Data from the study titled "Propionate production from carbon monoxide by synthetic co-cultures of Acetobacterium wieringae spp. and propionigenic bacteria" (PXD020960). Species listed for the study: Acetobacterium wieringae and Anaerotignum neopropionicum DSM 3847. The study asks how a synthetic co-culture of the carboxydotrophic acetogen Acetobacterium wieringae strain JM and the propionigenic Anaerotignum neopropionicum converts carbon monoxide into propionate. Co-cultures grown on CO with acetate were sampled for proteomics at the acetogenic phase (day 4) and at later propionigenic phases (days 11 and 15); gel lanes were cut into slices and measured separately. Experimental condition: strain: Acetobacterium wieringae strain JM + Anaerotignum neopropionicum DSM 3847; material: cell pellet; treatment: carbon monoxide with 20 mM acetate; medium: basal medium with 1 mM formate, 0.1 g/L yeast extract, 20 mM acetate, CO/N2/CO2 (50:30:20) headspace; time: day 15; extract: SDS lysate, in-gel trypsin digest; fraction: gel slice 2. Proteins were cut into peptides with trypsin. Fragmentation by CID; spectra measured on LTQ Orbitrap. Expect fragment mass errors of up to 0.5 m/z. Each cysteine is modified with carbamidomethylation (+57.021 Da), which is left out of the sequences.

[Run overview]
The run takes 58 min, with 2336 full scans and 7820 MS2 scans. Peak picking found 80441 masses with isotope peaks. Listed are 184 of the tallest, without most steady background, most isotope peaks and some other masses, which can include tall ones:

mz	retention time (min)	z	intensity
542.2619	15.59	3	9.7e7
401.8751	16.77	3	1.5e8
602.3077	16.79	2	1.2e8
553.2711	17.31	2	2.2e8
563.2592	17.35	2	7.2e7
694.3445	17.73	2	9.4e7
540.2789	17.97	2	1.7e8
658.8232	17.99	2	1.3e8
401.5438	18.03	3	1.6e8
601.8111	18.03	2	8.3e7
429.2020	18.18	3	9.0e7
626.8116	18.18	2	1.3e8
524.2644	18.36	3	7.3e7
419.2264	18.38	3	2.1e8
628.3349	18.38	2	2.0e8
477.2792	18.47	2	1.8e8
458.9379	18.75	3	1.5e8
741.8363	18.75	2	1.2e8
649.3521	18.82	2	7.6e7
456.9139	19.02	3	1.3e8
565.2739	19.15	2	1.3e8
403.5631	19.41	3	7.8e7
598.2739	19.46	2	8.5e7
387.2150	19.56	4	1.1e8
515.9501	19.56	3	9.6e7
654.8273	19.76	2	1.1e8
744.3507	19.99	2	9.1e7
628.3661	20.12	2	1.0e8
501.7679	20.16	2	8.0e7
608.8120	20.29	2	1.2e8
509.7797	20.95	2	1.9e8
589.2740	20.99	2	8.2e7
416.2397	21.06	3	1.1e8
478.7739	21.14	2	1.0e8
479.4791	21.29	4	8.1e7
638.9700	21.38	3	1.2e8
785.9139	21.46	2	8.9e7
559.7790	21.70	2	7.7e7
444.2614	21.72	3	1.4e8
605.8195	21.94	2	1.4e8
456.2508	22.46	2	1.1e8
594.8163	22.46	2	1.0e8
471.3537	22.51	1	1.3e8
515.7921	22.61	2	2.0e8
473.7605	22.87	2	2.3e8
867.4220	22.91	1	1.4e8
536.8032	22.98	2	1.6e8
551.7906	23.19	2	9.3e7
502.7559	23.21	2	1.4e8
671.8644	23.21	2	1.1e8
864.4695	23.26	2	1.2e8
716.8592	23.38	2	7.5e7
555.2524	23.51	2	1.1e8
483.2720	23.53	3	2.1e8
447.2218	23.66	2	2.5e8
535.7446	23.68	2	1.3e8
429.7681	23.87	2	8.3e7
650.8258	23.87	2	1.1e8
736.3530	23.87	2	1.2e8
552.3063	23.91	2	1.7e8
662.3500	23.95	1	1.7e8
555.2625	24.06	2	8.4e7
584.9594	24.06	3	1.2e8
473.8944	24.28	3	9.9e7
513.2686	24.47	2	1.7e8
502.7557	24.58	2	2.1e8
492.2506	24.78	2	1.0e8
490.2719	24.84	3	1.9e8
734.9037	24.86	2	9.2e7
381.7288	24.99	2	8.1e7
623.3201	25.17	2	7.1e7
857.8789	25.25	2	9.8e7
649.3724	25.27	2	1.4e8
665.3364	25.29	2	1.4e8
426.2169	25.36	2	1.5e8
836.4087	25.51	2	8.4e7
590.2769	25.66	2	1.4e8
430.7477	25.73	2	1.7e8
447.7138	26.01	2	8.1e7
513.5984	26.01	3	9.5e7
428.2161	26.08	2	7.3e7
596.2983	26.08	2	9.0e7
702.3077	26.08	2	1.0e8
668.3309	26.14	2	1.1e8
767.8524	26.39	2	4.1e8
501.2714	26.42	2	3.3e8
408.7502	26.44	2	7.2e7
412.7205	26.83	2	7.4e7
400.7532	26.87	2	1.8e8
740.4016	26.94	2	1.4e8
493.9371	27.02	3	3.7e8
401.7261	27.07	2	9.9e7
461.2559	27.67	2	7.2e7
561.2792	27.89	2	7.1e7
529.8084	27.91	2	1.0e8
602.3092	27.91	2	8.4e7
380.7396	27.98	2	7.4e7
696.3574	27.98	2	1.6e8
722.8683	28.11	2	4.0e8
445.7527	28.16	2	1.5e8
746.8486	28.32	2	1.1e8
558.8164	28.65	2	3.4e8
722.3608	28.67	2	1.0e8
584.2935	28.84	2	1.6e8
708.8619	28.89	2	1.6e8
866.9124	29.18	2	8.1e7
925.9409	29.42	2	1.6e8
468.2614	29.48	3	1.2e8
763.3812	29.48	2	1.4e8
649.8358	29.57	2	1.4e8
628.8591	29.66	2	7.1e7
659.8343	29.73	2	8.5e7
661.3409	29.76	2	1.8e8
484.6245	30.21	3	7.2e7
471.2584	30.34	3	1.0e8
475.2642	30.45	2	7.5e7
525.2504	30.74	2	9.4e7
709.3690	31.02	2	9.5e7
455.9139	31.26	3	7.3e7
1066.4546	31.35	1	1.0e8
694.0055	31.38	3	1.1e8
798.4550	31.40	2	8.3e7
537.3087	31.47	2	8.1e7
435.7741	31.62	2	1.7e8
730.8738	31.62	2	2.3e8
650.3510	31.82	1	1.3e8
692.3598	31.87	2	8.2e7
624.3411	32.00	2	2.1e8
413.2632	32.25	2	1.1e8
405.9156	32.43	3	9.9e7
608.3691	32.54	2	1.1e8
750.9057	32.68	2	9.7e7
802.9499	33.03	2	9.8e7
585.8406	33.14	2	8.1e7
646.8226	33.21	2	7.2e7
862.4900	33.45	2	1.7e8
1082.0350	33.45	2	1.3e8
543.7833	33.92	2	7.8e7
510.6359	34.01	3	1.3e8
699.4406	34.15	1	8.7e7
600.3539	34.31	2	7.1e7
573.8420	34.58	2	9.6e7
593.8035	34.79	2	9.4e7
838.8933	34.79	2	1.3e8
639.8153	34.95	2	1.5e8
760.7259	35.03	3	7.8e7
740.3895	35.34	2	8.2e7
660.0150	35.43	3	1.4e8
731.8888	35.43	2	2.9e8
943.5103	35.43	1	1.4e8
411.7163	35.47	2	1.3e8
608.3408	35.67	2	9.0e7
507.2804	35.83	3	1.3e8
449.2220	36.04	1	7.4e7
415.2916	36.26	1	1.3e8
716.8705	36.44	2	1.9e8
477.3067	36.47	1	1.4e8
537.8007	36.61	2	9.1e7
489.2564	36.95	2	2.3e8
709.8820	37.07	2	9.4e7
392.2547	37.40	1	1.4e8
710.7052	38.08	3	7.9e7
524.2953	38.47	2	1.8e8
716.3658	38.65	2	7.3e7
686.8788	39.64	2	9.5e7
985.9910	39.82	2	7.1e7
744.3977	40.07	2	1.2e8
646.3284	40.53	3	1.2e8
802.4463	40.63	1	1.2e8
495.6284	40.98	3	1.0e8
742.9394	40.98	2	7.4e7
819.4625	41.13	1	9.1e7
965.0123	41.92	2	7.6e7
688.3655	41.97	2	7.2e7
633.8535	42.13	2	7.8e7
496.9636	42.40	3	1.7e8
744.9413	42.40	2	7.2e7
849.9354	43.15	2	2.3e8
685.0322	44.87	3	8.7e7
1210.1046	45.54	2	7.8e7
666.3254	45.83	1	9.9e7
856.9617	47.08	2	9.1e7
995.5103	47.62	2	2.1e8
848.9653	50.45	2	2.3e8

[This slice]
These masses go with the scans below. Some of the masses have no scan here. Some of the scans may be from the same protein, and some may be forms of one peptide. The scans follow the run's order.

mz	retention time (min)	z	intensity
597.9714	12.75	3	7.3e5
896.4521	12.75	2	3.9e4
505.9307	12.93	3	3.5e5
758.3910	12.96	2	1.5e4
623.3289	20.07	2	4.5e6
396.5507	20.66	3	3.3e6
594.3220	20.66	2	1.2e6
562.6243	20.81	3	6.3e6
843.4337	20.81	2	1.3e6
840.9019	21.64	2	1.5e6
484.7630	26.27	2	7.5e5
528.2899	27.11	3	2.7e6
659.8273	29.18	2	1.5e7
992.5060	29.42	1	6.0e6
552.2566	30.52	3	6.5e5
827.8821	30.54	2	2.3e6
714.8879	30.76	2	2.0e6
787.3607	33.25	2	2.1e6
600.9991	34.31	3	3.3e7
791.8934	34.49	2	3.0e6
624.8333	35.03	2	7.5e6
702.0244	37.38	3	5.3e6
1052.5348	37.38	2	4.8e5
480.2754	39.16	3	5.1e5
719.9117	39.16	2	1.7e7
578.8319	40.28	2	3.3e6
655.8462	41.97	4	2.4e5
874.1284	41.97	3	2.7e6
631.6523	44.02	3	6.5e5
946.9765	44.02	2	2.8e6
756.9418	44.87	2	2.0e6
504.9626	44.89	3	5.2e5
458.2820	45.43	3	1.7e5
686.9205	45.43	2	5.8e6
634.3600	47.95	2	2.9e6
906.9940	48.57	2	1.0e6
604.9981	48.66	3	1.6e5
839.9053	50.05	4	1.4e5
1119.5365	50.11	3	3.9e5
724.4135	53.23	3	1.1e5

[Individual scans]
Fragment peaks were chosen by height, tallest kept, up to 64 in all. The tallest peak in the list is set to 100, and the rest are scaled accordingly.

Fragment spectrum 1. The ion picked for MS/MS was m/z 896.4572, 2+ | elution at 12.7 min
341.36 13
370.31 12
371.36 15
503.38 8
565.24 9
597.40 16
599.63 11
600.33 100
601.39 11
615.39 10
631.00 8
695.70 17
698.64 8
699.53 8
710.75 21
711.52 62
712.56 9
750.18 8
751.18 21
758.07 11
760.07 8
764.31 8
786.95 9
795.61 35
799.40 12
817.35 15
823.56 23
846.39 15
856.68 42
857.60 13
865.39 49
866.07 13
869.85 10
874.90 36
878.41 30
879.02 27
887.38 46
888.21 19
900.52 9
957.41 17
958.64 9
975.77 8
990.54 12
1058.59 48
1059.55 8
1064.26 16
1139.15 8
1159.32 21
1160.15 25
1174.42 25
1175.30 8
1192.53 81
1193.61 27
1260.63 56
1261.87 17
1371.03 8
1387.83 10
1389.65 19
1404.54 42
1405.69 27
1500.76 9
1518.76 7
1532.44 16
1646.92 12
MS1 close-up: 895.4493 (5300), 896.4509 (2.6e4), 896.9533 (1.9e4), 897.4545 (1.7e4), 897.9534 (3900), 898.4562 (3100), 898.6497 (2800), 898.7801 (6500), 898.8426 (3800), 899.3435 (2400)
Fragment matches: 503.38 y4; 600.33 y5; 957.41 y8; 1058.59 y9; 1260.63 y11; 631.00 y11^2; 1389.65 y12; 1518.76 y13; 760.07 y13^2; 795.61 y14^2; 846.39 y15^2; 1192.53 b11; 1404.54 b13; 823.56 b15^2; 817.35 b8-18; 1174.42 b11-18; 887.38 parent-18^2; 601.39 y5 isotope; 1059.55 y9 isotope; 1175.30 b11-18 isotope; 1193.61 b11 isotope; 1405.69 b13 isotope
Sequence: TTAEETTTTKQPDQIK
Conf.: 0.99
Also possible: none found
From: Uncharacterized protein (ACWI_11120, A0A1F2PJ75, Acetobacterium wieringae)

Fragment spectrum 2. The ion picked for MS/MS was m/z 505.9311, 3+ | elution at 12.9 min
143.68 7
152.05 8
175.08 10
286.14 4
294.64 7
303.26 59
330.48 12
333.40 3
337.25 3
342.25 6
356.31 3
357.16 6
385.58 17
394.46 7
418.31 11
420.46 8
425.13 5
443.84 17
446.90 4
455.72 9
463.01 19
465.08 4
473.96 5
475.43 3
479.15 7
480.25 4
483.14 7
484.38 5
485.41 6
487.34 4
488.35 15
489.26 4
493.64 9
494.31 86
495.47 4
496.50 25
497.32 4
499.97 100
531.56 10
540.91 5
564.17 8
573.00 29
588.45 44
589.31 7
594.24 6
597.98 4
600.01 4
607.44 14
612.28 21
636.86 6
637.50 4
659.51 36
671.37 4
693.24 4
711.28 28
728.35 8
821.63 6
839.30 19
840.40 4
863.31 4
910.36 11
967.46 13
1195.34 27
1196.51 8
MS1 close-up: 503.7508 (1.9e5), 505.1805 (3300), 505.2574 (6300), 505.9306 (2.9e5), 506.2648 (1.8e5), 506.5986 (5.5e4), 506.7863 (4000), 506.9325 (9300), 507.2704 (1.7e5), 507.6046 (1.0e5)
Fragment matches: 175.08 y1; 303.26 y2; 418.31 y3; 531.56 y4; 588.45 y5; 659.51 y6; 330.48 y6^2; 394.46 y7^2; 443.84 y8^2; 573.00 y10^2; 636.86 y11^2; 463.01 y12^3; 493.64 b9^2; 607.44 b11^2; 671.37 b12^2; 612.28 b5-18; 356.31 b6-18^2; 455.72 b8-18^2; 967.46 b9-18; 540.91 b10-18^2; 499.97 parent-18^3; 589.31 y5 isotope
Sequence: ENKEEVQAGLDKR
Conf.: 0.99
Also possible: none found
From: Serine--tRNA ligase (serS, A0A1F2PEJ6, Acetobacterium wieringae)

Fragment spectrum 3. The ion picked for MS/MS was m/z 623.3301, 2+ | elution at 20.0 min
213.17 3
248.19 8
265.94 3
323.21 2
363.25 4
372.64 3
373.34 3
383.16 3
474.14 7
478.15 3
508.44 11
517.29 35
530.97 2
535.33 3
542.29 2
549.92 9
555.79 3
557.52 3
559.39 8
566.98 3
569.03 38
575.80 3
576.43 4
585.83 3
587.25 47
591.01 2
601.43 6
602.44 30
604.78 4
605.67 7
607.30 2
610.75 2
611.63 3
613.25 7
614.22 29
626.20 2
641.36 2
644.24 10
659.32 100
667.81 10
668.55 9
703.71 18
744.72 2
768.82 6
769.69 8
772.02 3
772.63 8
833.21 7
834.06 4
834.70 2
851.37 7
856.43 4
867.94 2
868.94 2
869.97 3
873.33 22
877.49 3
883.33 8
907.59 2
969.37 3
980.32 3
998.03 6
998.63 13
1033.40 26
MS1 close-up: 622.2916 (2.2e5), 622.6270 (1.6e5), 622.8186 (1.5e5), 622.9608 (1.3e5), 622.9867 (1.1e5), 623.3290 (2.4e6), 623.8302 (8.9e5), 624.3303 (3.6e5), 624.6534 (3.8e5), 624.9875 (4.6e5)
Fragment matches: 248.19 y2; 363.25 y3; 602.44 y6; 659.32 y7; 772.63 y8; 873.33 y9; 1033.40 y10; 517.29 y10^2; 213.17 b2; 474.14 b4; 587.25 b5; 644.24 b6; 883.33 b9; 998.63 b10; 641.36 y7-18; 856.43 y9-17; 508.44 y10-18^2; 569.03 b5-18; 626.20 b6-18; 559.39 a5; 614.22 parent-18^2
Sequence: IVCTLGPAADTK
Conf.: 0.99
Also possible: none found
From: Pyruvate kinase (pyk, A0A5D0WHD3, Acetobacterium wieringae)

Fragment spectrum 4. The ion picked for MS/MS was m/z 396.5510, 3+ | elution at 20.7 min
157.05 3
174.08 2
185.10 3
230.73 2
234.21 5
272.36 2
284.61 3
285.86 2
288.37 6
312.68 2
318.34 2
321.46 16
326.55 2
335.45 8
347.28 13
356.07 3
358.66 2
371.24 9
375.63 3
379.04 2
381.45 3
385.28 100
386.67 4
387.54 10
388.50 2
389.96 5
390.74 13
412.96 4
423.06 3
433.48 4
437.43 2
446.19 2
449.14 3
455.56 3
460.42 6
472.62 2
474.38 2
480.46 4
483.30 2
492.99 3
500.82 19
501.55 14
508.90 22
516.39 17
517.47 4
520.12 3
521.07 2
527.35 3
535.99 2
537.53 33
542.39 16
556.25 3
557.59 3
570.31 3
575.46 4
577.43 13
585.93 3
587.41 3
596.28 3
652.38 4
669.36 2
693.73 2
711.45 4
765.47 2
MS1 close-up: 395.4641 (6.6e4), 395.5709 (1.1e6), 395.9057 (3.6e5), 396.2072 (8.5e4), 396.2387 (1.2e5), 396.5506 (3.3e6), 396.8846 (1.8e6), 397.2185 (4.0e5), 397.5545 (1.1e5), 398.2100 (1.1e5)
Fragment matches: 234.21 y2; 347.28 y3; 460.42 y4; 575.46 y5; 288.37 y5^2; 480.46 y8^2; 508.90 y9^2; 537.53 y10^2; 390.74 parent-18^3
Sequence: NGGDRIDIISK
Conf.: 0.99
Also possible: none found
From: Pyruvate kinase (pyk, A0A5D0WHD3, Acetobacterium wieringae)

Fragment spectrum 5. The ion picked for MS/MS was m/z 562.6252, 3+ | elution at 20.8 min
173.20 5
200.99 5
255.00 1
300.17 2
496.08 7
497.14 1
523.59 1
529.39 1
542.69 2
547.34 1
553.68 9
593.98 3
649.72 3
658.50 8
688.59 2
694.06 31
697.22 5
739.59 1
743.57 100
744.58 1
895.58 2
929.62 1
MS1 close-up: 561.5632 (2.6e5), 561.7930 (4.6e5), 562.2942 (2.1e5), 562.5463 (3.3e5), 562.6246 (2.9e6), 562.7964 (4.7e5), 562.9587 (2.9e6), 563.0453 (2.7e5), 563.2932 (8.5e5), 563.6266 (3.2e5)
Fragment matches: 593.98 y10^2; 658.50 y11^2; 694.06 y12^2; 743.57 y13^2; 496.08 y13^3; 200.99 b2; 173.20 a2
Sequence: SIVAEEKPDNDVLEK
Conf.: 0.99
Also possible: none found
From: Diguanylate cyclase (FXB42_12970, A0A5D0WIZ3, Acetobacterium wieringae)

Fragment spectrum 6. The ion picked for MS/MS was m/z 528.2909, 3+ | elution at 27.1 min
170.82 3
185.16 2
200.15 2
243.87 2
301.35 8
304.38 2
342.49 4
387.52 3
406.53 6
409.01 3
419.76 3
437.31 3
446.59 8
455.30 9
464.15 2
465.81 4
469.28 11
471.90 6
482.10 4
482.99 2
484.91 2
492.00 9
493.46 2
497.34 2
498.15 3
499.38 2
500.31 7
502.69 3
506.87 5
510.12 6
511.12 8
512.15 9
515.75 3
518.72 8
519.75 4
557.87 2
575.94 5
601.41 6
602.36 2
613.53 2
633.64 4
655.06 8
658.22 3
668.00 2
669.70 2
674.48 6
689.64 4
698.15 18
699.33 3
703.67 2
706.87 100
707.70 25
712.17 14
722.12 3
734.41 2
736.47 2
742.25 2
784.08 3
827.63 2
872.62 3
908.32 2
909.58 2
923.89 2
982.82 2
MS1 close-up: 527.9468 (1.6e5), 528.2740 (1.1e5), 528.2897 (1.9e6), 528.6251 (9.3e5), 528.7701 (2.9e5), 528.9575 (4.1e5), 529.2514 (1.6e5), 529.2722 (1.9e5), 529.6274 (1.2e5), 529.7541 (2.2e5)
Fragment matches: 601.41 y5; 301.35 y5^2; 909.58 y8; 455.30 y8^2; 512.15 y9^2; 575.94 y10^2; 706.87 y12^2; 674.48 b6; 492.00 b9^2; 698.15 y12-18^2 or y6-17; 602.36 y5 isotope
Sequence: AVFDKIPPNPTEVR
Conf.: 0.99
Also possible: none found
From: Alcohol dehydrogenase 2 (adhB, A0A136WHM9, Anaerotignum neopropionicum)

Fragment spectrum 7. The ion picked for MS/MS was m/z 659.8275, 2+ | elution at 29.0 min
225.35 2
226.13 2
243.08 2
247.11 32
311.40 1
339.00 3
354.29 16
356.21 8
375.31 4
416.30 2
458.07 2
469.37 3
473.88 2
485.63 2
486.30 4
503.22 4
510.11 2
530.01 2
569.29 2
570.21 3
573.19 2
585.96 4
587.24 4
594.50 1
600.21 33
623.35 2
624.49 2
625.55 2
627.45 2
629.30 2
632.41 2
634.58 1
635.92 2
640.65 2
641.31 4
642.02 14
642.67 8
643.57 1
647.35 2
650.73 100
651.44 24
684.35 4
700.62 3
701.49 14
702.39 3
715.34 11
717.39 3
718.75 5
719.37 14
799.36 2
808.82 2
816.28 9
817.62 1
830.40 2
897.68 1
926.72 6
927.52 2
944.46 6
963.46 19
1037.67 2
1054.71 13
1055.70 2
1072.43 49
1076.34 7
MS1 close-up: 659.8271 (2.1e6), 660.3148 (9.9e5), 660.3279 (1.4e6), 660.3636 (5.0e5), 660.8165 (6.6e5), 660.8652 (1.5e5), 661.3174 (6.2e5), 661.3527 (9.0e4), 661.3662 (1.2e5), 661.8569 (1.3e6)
Fragment matches: no assignments
Sequence: unassigned

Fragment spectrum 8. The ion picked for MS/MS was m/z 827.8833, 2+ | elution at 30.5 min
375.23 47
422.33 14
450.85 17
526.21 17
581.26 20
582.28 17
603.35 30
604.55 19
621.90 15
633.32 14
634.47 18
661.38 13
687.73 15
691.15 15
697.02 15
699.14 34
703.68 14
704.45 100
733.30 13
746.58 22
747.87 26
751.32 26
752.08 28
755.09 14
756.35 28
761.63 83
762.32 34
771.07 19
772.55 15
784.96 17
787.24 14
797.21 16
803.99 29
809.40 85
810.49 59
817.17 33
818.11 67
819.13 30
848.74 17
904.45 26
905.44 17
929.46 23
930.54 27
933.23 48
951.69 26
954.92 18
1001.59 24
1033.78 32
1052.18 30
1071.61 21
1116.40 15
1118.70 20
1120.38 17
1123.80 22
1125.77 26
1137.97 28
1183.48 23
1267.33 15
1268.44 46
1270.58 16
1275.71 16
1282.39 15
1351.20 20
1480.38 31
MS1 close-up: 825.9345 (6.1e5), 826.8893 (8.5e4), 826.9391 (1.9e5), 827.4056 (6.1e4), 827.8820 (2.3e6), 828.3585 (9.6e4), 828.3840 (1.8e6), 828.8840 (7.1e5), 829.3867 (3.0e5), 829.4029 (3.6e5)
Fragment matches: 375.23 y3; 603.35 y5; 704.45 y6; 817.17 y7; 904.45 y8; 1033.78 y9; 1275.71 y11; 751.32 b6; 733.30 b6-18; 905.44 y8 isotope
Sequence: SYEELESLTNNAER
Conf.: 0.99
Also possible: none found
From: Serine--tRNA ligase (serS, A0A1F2PEJ6, Acetobacterium wieringae)

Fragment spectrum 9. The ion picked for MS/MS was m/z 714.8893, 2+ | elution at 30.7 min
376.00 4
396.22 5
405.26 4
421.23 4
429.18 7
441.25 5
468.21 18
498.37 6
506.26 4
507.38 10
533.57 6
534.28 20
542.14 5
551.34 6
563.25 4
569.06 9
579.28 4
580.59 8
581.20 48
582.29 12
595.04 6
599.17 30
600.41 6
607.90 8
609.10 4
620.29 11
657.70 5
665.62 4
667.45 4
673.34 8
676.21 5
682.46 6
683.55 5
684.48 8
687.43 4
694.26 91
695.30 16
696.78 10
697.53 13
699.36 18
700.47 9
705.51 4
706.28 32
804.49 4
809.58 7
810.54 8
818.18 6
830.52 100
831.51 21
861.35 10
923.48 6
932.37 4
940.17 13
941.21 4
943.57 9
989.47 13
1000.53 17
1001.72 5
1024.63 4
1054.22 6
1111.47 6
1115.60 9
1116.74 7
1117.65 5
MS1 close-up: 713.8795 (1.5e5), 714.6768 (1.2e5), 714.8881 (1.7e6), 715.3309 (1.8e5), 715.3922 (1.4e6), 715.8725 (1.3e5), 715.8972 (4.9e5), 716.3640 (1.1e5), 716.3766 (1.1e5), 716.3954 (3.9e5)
Fragment matches: 405.26 y3; 620.29 y5; 830.52 y7; 943.57 y8; 1000.53 y9; 1115.60 y10; 607.90 y11^2; 429.18 b4; 809.58 b8; 1024.63 b10; 699.36 y6-18; 468.21 b5-18; 684.48 a7; 706.28 parent-18^2; 700.47 y6-18 isotope; 831.51 y7 isotope; 1001.72 y9 isotope; 1116.74 y10 isotope
Sequence: ITVDGIIPSQTER
Conf.: 0.99
Also possible: none found
From: Putative nitroreductase TM1586 domain-containing protein (FXB42_02445, A0A5D0WWD1, Acetobacterium wieringae)

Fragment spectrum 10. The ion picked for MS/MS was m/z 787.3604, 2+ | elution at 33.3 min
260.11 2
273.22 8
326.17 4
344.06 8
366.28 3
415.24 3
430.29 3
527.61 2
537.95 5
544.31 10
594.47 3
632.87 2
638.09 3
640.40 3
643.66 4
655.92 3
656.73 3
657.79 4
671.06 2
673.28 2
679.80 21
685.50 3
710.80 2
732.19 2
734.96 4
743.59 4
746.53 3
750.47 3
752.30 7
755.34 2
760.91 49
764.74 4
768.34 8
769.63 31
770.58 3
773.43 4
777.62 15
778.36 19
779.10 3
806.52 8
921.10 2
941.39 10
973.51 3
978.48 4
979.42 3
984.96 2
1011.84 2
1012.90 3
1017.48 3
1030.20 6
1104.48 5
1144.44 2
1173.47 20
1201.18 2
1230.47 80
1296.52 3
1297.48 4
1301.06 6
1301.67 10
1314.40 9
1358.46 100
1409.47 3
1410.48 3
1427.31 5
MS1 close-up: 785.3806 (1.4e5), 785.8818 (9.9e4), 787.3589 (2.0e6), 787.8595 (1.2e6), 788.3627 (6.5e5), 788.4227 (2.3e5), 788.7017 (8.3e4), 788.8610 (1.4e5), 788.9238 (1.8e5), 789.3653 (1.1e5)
Fragment matches: no assignments
Sequence: no confident match

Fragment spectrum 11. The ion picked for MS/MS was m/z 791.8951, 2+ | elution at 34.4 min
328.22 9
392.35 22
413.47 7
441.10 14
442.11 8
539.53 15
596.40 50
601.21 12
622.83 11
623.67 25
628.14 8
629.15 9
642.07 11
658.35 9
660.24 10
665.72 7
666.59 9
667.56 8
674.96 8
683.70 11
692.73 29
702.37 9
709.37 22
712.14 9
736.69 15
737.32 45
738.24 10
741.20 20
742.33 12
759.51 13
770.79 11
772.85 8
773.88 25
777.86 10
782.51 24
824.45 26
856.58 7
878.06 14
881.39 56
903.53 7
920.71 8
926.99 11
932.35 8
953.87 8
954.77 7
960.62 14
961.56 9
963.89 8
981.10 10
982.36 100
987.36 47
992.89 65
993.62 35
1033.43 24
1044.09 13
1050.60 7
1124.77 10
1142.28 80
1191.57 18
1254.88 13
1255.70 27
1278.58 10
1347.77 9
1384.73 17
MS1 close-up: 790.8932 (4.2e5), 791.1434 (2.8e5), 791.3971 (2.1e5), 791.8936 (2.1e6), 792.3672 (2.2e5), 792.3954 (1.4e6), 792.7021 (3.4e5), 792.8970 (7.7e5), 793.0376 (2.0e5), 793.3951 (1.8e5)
Fragment matches: 392.35 y4; 539.53 y5; 596.40 y6; 709.37 y7; 824.45 y8; 881.39 y9; 982.36 y10; 1142.28 y11; 1255.70 y12; 1384.73 y13; 692.73 y13^2; 328.22 b3; 601.21 b5; 702.37 b6; 759.51 b7; 987.36 b9; 1191.57 b11; 1278.58 b12; 856.58 b8-18; 1347.77 b13-18; 413.47 a4; 441.10 b4 or y9^2
Sequence: VVELCTGDLGFSSAK
Conf.: 0.99
Also possible: none found
From: Serine--tRNA ligase (serS, A0A1F2PEJ6, Acetobacterium wieringae)

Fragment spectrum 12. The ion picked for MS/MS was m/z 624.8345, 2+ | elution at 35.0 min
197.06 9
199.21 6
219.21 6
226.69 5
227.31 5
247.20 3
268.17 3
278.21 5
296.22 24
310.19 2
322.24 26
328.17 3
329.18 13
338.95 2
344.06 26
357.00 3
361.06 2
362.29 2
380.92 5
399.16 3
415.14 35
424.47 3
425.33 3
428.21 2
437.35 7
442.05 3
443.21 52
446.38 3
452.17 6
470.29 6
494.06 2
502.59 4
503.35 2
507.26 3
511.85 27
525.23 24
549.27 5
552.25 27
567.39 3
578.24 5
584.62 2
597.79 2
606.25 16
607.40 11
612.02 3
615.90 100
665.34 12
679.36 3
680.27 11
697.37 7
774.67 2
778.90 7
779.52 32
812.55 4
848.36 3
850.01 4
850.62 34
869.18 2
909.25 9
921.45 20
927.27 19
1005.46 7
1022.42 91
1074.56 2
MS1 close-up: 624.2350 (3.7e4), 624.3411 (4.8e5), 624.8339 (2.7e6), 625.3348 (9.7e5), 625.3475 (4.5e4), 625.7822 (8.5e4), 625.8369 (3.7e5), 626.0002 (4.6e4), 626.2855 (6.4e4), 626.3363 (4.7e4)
Fragment matches: 322.24 y2; 437.35 y3; 552.25 y4; 665.34 y5; 779.52 y6; 850.62 y7; 921.45 y8; 1022.42 y9; 511.85 y9^2; 227.31 b2; 328.17 b3; 399.16 b4; 470.29 b5; 697.37 b7; 812.55 b8; 927.27 b9; 1074.56 b10; 1005.46 y9-17; 310.19 b3-18; 567.39 b6-17; 679.36 b7-18; 680.27 b7-17; 199.21 a2; 615.90 parent-18^2
Sequence: LITAANLDDFR
Conf.: 0.99
Also possible: none found
From: Pyruvate kinase (pyk, A0A5D0WHD3, Acetobacterium wieringae)

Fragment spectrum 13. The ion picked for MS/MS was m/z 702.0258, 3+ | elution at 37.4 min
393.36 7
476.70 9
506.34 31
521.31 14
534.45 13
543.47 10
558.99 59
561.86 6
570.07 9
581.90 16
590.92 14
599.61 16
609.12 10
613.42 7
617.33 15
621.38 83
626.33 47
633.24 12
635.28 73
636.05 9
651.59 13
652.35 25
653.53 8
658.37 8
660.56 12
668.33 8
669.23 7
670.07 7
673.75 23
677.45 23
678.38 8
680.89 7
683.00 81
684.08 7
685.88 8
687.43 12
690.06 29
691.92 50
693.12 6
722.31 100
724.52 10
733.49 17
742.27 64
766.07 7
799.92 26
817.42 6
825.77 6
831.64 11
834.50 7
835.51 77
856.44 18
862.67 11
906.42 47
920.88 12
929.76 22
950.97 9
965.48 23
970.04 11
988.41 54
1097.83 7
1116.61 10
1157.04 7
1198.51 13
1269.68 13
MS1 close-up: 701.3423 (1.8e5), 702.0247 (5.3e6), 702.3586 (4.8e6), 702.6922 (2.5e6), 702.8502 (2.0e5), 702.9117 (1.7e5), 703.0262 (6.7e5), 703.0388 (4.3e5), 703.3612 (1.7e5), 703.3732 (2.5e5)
Fragment matches: 393.36 y3; 506.34 y4; 621.38 y5; 722.31 y6; 835.51 y7; 906.42 y8; 1116.61 y10; 558.99 y10^2; 929.76 y16^2; 988.41 b8; 543.47 b9^2; 1198.51 b10; 1269.68 b11; 635.28 b11^2; 691.92 b12^2; 742.27 b13^2; 799.92 b14^2; 856.44 b15^2; 965.48 b17^2; 817.42 y7-18; 534.45 b9-18^2; 590.92 b10-18^2; 626.33 b11-18^2; 683.00 b12-18^2; 733.49 b13-18^2
Sequence: VFCHEITTPIAITDLM[Oxidation]AR
Conf.: 0.99
Also possible: none found
From: 3-isopropylmalate dehydratase large subunit (FXB42_10625, A0A5D0WLW3, Acetobacterium wieringae)

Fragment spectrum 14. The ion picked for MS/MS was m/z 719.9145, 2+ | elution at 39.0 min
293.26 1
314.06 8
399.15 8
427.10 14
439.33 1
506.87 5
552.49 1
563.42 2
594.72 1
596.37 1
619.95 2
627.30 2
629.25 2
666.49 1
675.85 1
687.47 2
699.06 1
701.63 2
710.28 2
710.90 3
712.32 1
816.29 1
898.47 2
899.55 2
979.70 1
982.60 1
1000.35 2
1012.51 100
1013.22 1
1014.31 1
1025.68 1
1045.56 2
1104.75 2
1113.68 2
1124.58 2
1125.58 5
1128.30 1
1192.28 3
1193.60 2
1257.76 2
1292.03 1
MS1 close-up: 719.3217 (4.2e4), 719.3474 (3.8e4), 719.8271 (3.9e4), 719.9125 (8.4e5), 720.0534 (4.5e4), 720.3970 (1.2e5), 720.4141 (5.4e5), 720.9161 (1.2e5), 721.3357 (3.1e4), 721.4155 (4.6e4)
Fragment matches: 687.47 y6; 1012.51 y9; 506.87 y9^2; 1125.58 y10; 563.42 y10^2; 619.95 y11^2; 314.06 b3; 427.10 b4; 1193.60 b11; 399.15 a4; 710.90 parent-18^2
Sequence: AELIPVENLDVVK
Conf.: 0.99
Also possible: none found
From: NAD(P)H-dependent oxidoreductase subunit E (hndA_2, A0A1F2PKN6, Acetobacterium wieringae)

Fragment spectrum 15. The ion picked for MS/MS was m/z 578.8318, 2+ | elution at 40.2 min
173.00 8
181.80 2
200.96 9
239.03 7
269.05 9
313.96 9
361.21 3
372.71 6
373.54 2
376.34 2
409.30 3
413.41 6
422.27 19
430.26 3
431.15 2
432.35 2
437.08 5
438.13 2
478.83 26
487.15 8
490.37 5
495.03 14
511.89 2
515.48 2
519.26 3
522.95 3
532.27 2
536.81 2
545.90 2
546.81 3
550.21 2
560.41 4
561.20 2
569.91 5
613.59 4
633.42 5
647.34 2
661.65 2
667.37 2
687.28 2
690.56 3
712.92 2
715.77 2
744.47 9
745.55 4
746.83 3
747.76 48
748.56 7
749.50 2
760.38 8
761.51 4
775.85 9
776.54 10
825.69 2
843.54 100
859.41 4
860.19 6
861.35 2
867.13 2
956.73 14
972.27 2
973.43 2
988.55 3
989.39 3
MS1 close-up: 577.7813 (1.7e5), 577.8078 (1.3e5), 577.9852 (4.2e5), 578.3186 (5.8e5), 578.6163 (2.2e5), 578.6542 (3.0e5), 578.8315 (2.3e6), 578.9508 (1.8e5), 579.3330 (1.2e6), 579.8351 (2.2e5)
Fragment matches: 532.27 y4; 633.42 y5; 843.54 y7; 422.27 y7^2; 956.73 y8; 478.83 y8^2; 200.96 b2; 569.91 parent-18^2
Sequence: SLLPLTELDR
Conf.: 0.99
Also possible: none found
From: V-type ATP synthase beta chain (ntpB, A0A1F2PL40, Acetobacterium wieringae)

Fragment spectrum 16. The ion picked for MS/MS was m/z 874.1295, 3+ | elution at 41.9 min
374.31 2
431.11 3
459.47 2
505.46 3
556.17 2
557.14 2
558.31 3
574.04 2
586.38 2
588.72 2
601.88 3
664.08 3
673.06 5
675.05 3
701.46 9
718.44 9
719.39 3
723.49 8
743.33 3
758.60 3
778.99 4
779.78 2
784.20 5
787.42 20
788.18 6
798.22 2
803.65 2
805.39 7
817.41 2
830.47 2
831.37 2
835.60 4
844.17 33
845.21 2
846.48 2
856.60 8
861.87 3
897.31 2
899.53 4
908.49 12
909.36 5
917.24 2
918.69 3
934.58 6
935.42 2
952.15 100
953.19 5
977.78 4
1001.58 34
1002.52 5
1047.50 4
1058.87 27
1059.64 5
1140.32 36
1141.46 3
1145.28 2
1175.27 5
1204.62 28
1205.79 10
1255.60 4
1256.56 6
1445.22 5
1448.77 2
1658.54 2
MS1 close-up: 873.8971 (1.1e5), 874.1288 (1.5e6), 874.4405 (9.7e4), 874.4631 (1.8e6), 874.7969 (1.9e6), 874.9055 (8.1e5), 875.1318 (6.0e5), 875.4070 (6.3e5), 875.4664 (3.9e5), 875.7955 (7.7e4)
Fragment matches: 374.31 y3; 586.38 y5; 918.69 y8; 675.05 y12^2; 723.49 y13^2; 844.17 y15^2; 908.49 y16^2; 952.15 y17^2; 1001.58 y18^2; 1058.87 y19^2; 1140.32 y20^2; 1204.62 y21^2; 505.46 b4; 718.44 b6; 805.39 b7; 934.58 b8; 1047.50 b9; 701.46 b6-17; 1255.60 b11-17; 787.42 y14^2 or b7-18; 719.39 b6 isotope; 935.42 b8 isotope
Sequence: VLEYNVSELQPMVTVGFKPDQVK
Conf.: 0.99
Also possible: none found
From: 3-isopropylmalate dehydratase large subunit (FXB42_10625, A0A5D0WLW3, Acetobacterium wieringae)

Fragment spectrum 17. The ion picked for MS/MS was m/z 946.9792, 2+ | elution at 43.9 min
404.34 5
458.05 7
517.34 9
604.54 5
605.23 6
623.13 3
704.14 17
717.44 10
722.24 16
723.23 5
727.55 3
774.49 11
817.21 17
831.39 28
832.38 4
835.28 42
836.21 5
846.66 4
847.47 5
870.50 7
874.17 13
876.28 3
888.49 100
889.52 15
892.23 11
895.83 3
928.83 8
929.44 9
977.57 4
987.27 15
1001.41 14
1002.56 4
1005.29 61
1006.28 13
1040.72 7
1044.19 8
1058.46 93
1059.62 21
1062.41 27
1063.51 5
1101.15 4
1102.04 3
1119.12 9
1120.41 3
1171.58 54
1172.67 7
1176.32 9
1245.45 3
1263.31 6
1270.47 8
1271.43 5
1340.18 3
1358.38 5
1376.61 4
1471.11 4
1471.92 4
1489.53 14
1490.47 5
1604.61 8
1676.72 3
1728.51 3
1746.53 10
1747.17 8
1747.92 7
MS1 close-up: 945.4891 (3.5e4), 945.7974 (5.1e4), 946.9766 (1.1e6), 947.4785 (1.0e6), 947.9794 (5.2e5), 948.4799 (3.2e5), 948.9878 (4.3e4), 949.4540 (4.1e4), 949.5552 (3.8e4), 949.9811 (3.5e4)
Fragment matches: 404.34 y4; 517.34 y5; 717.44 y7; 774.49 y8; 831.39 y9; 888.49 y10; 1001.41 y11; 1058.46 y12; 1171.58 y13; 1270.47 y14; 623.13 b5; 722.24 b6; 835.28 b7; 892.23 b8; 1005.29 b9; 1062.41 b10; 1176.32 b12; 1263.31 b13; 1376.61 b14; 1489.53 b15; 1604.61 b16; 1746.53 b18; 870.50 y10-18; 458.05 b4-18; 605.23 b5-18; 704.14 b6-18; 817.21 b7-18; 874.17 b8-18; 987.27 b9-18; 1245.45 b13-18; 723.23 b6 isotope; 832.38 y9 isotope; 836.21 b7 isotope; 889.52 y10 isotope; 1002.56 y11 isotope; 1006.28 b9 isotope; 1059.62 y12 isotope; 1063.51 b10 isotope; 1172.67 y13 isotope; 1271.43 y14 isotope; 1490.47 b15 isotope
Sequence: EACDFVIGLGGGSIIDAAK
Conf.: 0.99
Also possible: none found
From: Alcohol dehydrogenase 2 (adhB, A0A136WHM9, Anaerotignum neopropionicum)

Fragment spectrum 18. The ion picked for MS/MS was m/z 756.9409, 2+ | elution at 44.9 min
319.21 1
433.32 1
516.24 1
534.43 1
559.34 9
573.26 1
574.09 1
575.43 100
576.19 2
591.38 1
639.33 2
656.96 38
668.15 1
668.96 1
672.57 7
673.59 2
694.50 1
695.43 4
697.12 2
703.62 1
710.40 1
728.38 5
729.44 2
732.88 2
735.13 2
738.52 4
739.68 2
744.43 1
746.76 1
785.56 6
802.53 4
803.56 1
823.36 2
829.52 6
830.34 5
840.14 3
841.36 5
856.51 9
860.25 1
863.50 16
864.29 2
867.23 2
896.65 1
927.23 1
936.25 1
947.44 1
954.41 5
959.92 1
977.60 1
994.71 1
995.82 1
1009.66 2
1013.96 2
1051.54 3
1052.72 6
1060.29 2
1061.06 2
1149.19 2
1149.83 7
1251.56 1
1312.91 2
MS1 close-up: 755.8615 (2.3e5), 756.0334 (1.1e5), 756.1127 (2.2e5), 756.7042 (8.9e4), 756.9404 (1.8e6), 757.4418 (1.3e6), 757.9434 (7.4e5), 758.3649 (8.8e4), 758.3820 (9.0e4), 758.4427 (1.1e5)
Fragment matches: 559.34 y5; 672.57 y6; 785.56 y7; 856.51 y8; 1052.72 y10; 1149.83 y11; 575.43 y11^2; 656.96 y12^2; 728.38 b7; 841.36 b8; 954.41 b9; 1051.54 b10; 673.59 y6 isotope; 729.44 b7 isotope
Sequence: SIYPPVAILPSLSR
Conf.: 0.99
Also possible: none found
From: V-type ATP synthase beta chain (ntpB, A0A1F2PL40, Acetobacterium wieringae)

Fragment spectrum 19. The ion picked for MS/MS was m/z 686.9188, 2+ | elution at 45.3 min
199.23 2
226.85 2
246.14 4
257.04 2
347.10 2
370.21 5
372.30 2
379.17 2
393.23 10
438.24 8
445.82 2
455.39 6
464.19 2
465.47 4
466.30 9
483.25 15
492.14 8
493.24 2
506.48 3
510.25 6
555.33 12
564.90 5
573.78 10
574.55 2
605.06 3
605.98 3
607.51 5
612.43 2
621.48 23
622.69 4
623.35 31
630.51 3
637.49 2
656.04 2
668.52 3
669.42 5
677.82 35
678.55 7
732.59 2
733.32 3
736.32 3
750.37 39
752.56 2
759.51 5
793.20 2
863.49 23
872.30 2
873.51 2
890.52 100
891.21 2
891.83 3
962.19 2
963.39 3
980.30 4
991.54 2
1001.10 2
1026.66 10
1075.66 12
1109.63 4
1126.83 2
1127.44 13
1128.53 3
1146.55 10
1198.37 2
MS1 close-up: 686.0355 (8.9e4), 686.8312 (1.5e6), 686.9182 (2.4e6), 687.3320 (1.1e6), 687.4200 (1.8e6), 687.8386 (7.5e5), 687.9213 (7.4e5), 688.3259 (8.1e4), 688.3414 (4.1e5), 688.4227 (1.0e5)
Fragment matches: 510.25 y4; 623.35 y5; 890.52 y8; 445.82 y8^2; 1075.66 y10; 1146.55 y11; 573.78 y11^2; 630.51 y12^2; 483.25 b5; 750.37 b8; 863.49 b9; 991.54 b10; 621.48 b12^2; 873.51 y8-17; 466.30 b5-17; 733.32 b8-17; 199.23 a2; 455.39 a5; 677.82 parent-18^2
Sequence: LLAGQPGIIQHLL
Conf.: 0.99
Also possible: none found
From: Putative nitroreductase TM1586 domain-containing protein (FXB42_02445, A0A5D0WWD1, Acetobacterium wieringae)

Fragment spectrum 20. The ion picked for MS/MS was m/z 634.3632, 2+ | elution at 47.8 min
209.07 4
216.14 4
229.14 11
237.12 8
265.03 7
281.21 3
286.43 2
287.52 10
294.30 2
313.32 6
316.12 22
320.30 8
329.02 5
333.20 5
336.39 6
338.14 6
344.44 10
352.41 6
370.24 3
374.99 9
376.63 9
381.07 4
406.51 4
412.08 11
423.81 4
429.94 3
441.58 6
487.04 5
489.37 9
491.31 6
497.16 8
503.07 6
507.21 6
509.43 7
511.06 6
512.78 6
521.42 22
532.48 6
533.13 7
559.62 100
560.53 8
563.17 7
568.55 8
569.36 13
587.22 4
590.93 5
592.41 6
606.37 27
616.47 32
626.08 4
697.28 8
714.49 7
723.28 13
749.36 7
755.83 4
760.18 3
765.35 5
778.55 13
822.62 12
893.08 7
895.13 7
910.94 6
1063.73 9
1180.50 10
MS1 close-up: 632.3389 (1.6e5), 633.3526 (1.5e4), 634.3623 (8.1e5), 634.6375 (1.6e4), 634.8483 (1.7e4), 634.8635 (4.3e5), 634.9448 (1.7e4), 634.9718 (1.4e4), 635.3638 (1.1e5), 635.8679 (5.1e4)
Fragment matches: no assignments
Sequence: none found

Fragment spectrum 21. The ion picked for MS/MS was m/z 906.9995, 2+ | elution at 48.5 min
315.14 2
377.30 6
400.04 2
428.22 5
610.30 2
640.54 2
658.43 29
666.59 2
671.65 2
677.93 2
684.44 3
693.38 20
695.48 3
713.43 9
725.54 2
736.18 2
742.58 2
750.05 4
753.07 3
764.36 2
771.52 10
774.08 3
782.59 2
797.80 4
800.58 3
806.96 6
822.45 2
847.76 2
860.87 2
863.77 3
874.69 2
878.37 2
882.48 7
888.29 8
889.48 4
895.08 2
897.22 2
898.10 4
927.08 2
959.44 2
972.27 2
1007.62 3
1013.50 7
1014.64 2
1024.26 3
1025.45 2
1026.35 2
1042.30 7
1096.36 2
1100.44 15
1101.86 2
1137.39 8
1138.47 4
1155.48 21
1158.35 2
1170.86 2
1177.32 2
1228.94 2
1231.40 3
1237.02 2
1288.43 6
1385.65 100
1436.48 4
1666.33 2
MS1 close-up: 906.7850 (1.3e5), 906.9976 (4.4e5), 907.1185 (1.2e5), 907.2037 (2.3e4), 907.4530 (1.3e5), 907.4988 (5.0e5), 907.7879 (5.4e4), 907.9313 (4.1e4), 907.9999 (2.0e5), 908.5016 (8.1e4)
Fragment matches: 377.30 y3; 658.43 y6; 771.52 y7; 1013.50 y9; 1100.44 y10; 1231.40 y11; 1288.43 y12; 1385.65 y13; 693.38 y13^2; 750.05 y14^2; 806.96 y15^2; 315.14 b3; 428.22 b4; 713.43 b7; 1042.30 b10; 1155.48 b11; 882.48 y8-18; 1137.39 b11-18; 898.10 parent-18^2; 1014.64 y9 isotope
Sequence: SINLPGMSIELPALTEK
Conf.: 0.99
Also possible: none found
From: Pyruvate kinase (pyk, A0A5D0WHD3, Acetobacterium wieringae)

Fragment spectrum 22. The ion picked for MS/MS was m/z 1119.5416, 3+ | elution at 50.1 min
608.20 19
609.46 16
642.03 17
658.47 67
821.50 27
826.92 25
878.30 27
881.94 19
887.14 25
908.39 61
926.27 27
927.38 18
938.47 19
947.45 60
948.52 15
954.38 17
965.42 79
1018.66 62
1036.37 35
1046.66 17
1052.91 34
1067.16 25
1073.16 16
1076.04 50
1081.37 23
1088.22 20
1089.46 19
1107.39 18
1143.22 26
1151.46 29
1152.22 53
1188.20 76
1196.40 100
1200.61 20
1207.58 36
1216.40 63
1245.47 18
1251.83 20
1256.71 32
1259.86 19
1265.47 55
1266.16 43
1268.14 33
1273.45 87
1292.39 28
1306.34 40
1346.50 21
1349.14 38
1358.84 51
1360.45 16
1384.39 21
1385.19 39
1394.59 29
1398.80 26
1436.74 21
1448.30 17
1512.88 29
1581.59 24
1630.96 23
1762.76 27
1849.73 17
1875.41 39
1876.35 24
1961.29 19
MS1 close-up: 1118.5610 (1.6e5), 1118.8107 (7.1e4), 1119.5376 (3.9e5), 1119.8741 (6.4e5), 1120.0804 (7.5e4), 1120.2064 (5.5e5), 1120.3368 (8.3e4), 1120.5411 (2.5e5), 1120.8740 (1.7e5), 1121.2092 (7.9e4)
Fragment matches: 658.47 y6; 821.50 y7; 908.39 y8; 965.42 y9; 1036.37 y10; 1107.39 y11; 1394.59 y14; 1265.47 y25^2; 642.03 b7; 926.27 b10; 1245.47 b13; 1346.50 b14; 1762.76 b18; 881.94 b18^2; 938.47 b19^2; 1196.40 b25^2; 1398.80 b29^2; 1448.30 b30^2; 1512.88 b31^2; 1152.22 b24-18^2; 927.38 b10 isotope
Sequence: AEVGDVANAVFDGTDAVMLSGETAAGSYPVESVK
Conf.: 0.99
Also possible: none found
From: Pyruvate kinase (pyk, A0A5D0WHD3, Acetobacterium wieringae)

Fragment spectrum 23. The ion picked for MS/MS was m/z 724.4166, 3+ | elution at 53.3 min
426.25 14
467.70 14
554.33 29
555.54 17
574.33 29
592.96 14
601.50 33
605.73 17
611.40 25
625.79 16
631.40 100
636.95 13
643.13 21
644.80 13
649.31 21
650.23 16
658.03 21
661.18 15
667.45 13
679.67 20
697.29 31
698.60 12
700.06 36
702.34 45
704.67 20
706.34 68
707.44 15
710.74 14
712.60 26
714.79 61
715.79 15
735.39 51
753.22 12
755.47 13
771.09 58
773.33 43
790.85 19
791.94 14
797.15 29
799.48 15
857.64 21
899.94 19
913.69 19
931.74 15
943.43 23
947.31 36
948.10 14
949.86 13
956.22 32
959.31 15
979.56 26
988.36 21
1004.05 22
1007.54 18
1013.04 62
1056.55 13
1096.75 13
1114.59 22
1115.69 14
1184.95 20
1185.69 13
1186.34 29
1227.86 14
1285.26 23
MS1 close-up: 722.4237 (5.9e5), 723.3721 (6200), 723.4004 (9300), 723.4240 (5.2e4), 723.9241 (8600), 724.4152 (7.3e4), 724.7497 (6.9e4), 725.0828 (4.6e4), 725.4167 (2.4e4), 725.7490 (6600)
Fragment matches: 574.33 y5; 631.40 y6; 702.34 y7; 773.33 y8; 943.43 y10; 979.56 y19^2; 667.45 b6; 1056.55 b9; 700.06 b13^2; 735.39 b14^2; 771.09 b15^2; 799.48 b16^2; 899.94 b18^2; 956.22 b19^2; 1013.04 b20^2; 649.31 b6-18; 1004.05 b20-18^2
Sequence: NVIIQVFQNTAGLAAGNSIIK
Conf.: 0.99
Also possible: none found
From: V-type ATP synthase beta chain (ntpB, A0A1F2PL40, Acetobacterium wieringae)

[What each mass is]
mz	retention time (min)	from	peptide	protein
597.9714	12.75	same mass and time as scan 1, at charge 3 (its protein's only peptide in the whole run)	TTAEETTTTKQPDQIK	Uncharacterized protein (A0A1F2PJ75) (rests on one peptide)
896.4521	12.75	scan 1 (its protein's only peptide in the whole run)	TTAEETTTTKQPDQIK	Uncharacterized protein (A0A1F2PJ75) (rests on one peptide)
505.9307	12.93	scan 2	ENKEEVQAGLDKR	serS
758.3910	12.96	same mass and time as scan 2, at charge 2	ENKEEVQAGLDKR	serS
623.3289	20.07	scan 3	IVCTLGPAADTK	pyk
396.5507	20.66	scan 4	NGGDRIDIISK	pyk
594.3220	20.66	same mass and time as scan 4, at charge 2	NGGDRIDIISK	pyk
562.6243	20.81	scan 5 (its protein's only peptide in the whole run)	SIVAEEKPDNDVLEK	Diguanylate cyclase (A0A5D0WIZ3) (rests on one peptide)
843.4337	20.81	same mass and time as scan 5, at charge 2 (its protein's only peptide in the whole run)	SIVAEEKPDNDVLEK	Diguanylate cyclase (A0A5D0WIZ3) (rests on one peptide)
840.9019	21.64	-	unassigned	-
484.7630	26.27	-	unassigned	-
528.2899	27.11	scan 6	AVFDKIPPNPTEVR	adhB
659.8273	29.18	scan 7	unassigned	-
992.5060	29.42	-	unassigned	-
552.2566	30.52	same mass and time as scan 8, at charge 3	SYEELESLTNNAER	serS
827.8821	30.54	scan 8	SYEELESLTNNAER	serS
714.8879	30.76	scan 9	ITVDGIIPSQTER	Putative nitroreductase TM1586 domain-containing protein (A0A5D0WWD1)
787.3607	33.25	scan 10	unassigned	-
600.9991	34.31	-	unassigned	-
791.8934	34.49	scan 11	VVELCTGDLGFSSAK	serS
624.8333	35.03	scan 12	LITAANLDDFR	pyk
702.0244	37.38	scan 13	VFCHEITTPIAITDLM[Oxidation]AR	3-isopropylmalate dehydratase large subunit (A0A5D0WLW3)
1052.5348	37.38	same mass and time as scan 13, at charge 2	VFCHEITTPIAITDLM[Oxidation]AR	3-isopropylmalate dehydratase large subunit (A0A5D0WLW3)
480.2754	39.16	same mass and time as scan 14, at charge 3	AELIPVENLDVVK	NAD(P)H-dependent oxidoreductase subunit E (A0A1F2PKN6)
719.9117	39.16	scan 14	AELIPVENLDVVK	NAD(P)H-dependent oxidoreductase subunit E (A0A1F2PKN6)
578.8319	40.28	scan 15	SLLPLTELDR	ntpB
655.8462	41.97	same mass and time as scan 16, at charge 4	VLEYNVSELQPMVTVGFKPDQVK	3-isopropylmalate dehydratase large subunit (A0A5D0WLW3)
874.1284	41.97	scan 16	VLEYNVSELQPMVTVGFKPDQVK	3-isopropylmalate dehydratase large subunit (A0A5D0WLW3)
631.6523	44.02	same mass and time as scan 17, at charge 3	EACDFVIGLGGGSIIDAAK	adhB
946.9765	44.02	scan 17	EACDFVIGLGGGSIIDAAK	adhB
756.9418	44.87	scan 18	SIYPPVAILPSLSR	ntpB
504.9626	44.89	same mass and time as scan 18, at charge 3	SIYPPVAILPSLSR	ntpB
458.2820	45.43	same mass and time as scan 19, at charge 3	LLAGQPGIIQHLL	Putative nitroreductase TM1586 domain-containing protein (A0A5D0WWD1)
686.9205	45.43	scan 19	LLAGQPGIIQHLL	Putative nitroreductase TM1586 domain-containing protein (A0A5D0WWD1)
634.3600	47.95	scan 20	unassigned	-
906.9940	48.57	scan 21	SINLPGMSIELPALTEK	pyk
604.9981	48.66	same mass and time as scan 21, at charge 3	SINLPGMSIELPALTEK	pyk
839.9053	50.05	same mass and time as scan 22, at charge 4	AEVGDVANAVFDGTDAVMLSGETAAGSYPVESVK	pyk
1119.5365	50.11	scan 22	AEVGDVANAVFDGTDAVMLSGETAAGSYPVESVK	pyk
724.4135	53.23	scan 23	NVIIQVFQNTAGLAAGNSIIK	ntpB

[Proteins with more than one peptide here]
- Scans 2, 8 and 11: 3 peptides of Serine--tRNA ligase (serS, A0A1F2PEJ6, Acetobacterium wieringae). These scans cover residues 9-21, 293-306 and 317-331 of its 423 residues.
- Scans 3, 4, 12, 21 and 22: 5 peptides of Pyruvate kinase (pyk, A0A5D0WHD3, Acetobacterium wieringae). These scans cover residues 6-17, 155-171, 208-218, 291-324 and 490-500 of its 580 residues.
- Scans 6 and 17: 2 peptides of Alcohol dehydrogenase 2 (adhB, A0A136WHM9, Anaerotignum neopropionicum). These scans cover residues 62-75 and 86-104 of its 389 residues.
- Scans 9 and 19: 2 peptides of Putative nitroreductase TM1586 domain-containing protein (FXB42_02445, A0A5D0WWD1, Acetobacterium wieringae). These scans cover residues 114-139 of its 291 residues.
- Scans 13 and 16: 2 peptides of 3-isopropylmalate dehydratase large subunit (FXB42_10625, A0A5D0WLW3, Acetobacterium wieringae). These scans cover residues 30-47 and 268-290 of its 428 residues.
- Scans 15, 18 and 23: 3 peptides of V-type ATP synthase beta chain (ntpB, A0A1F2PL40, Acetobacterium wieringae). These scans cover residues 52-72, 339-352 and 437-446 of its 460 residues.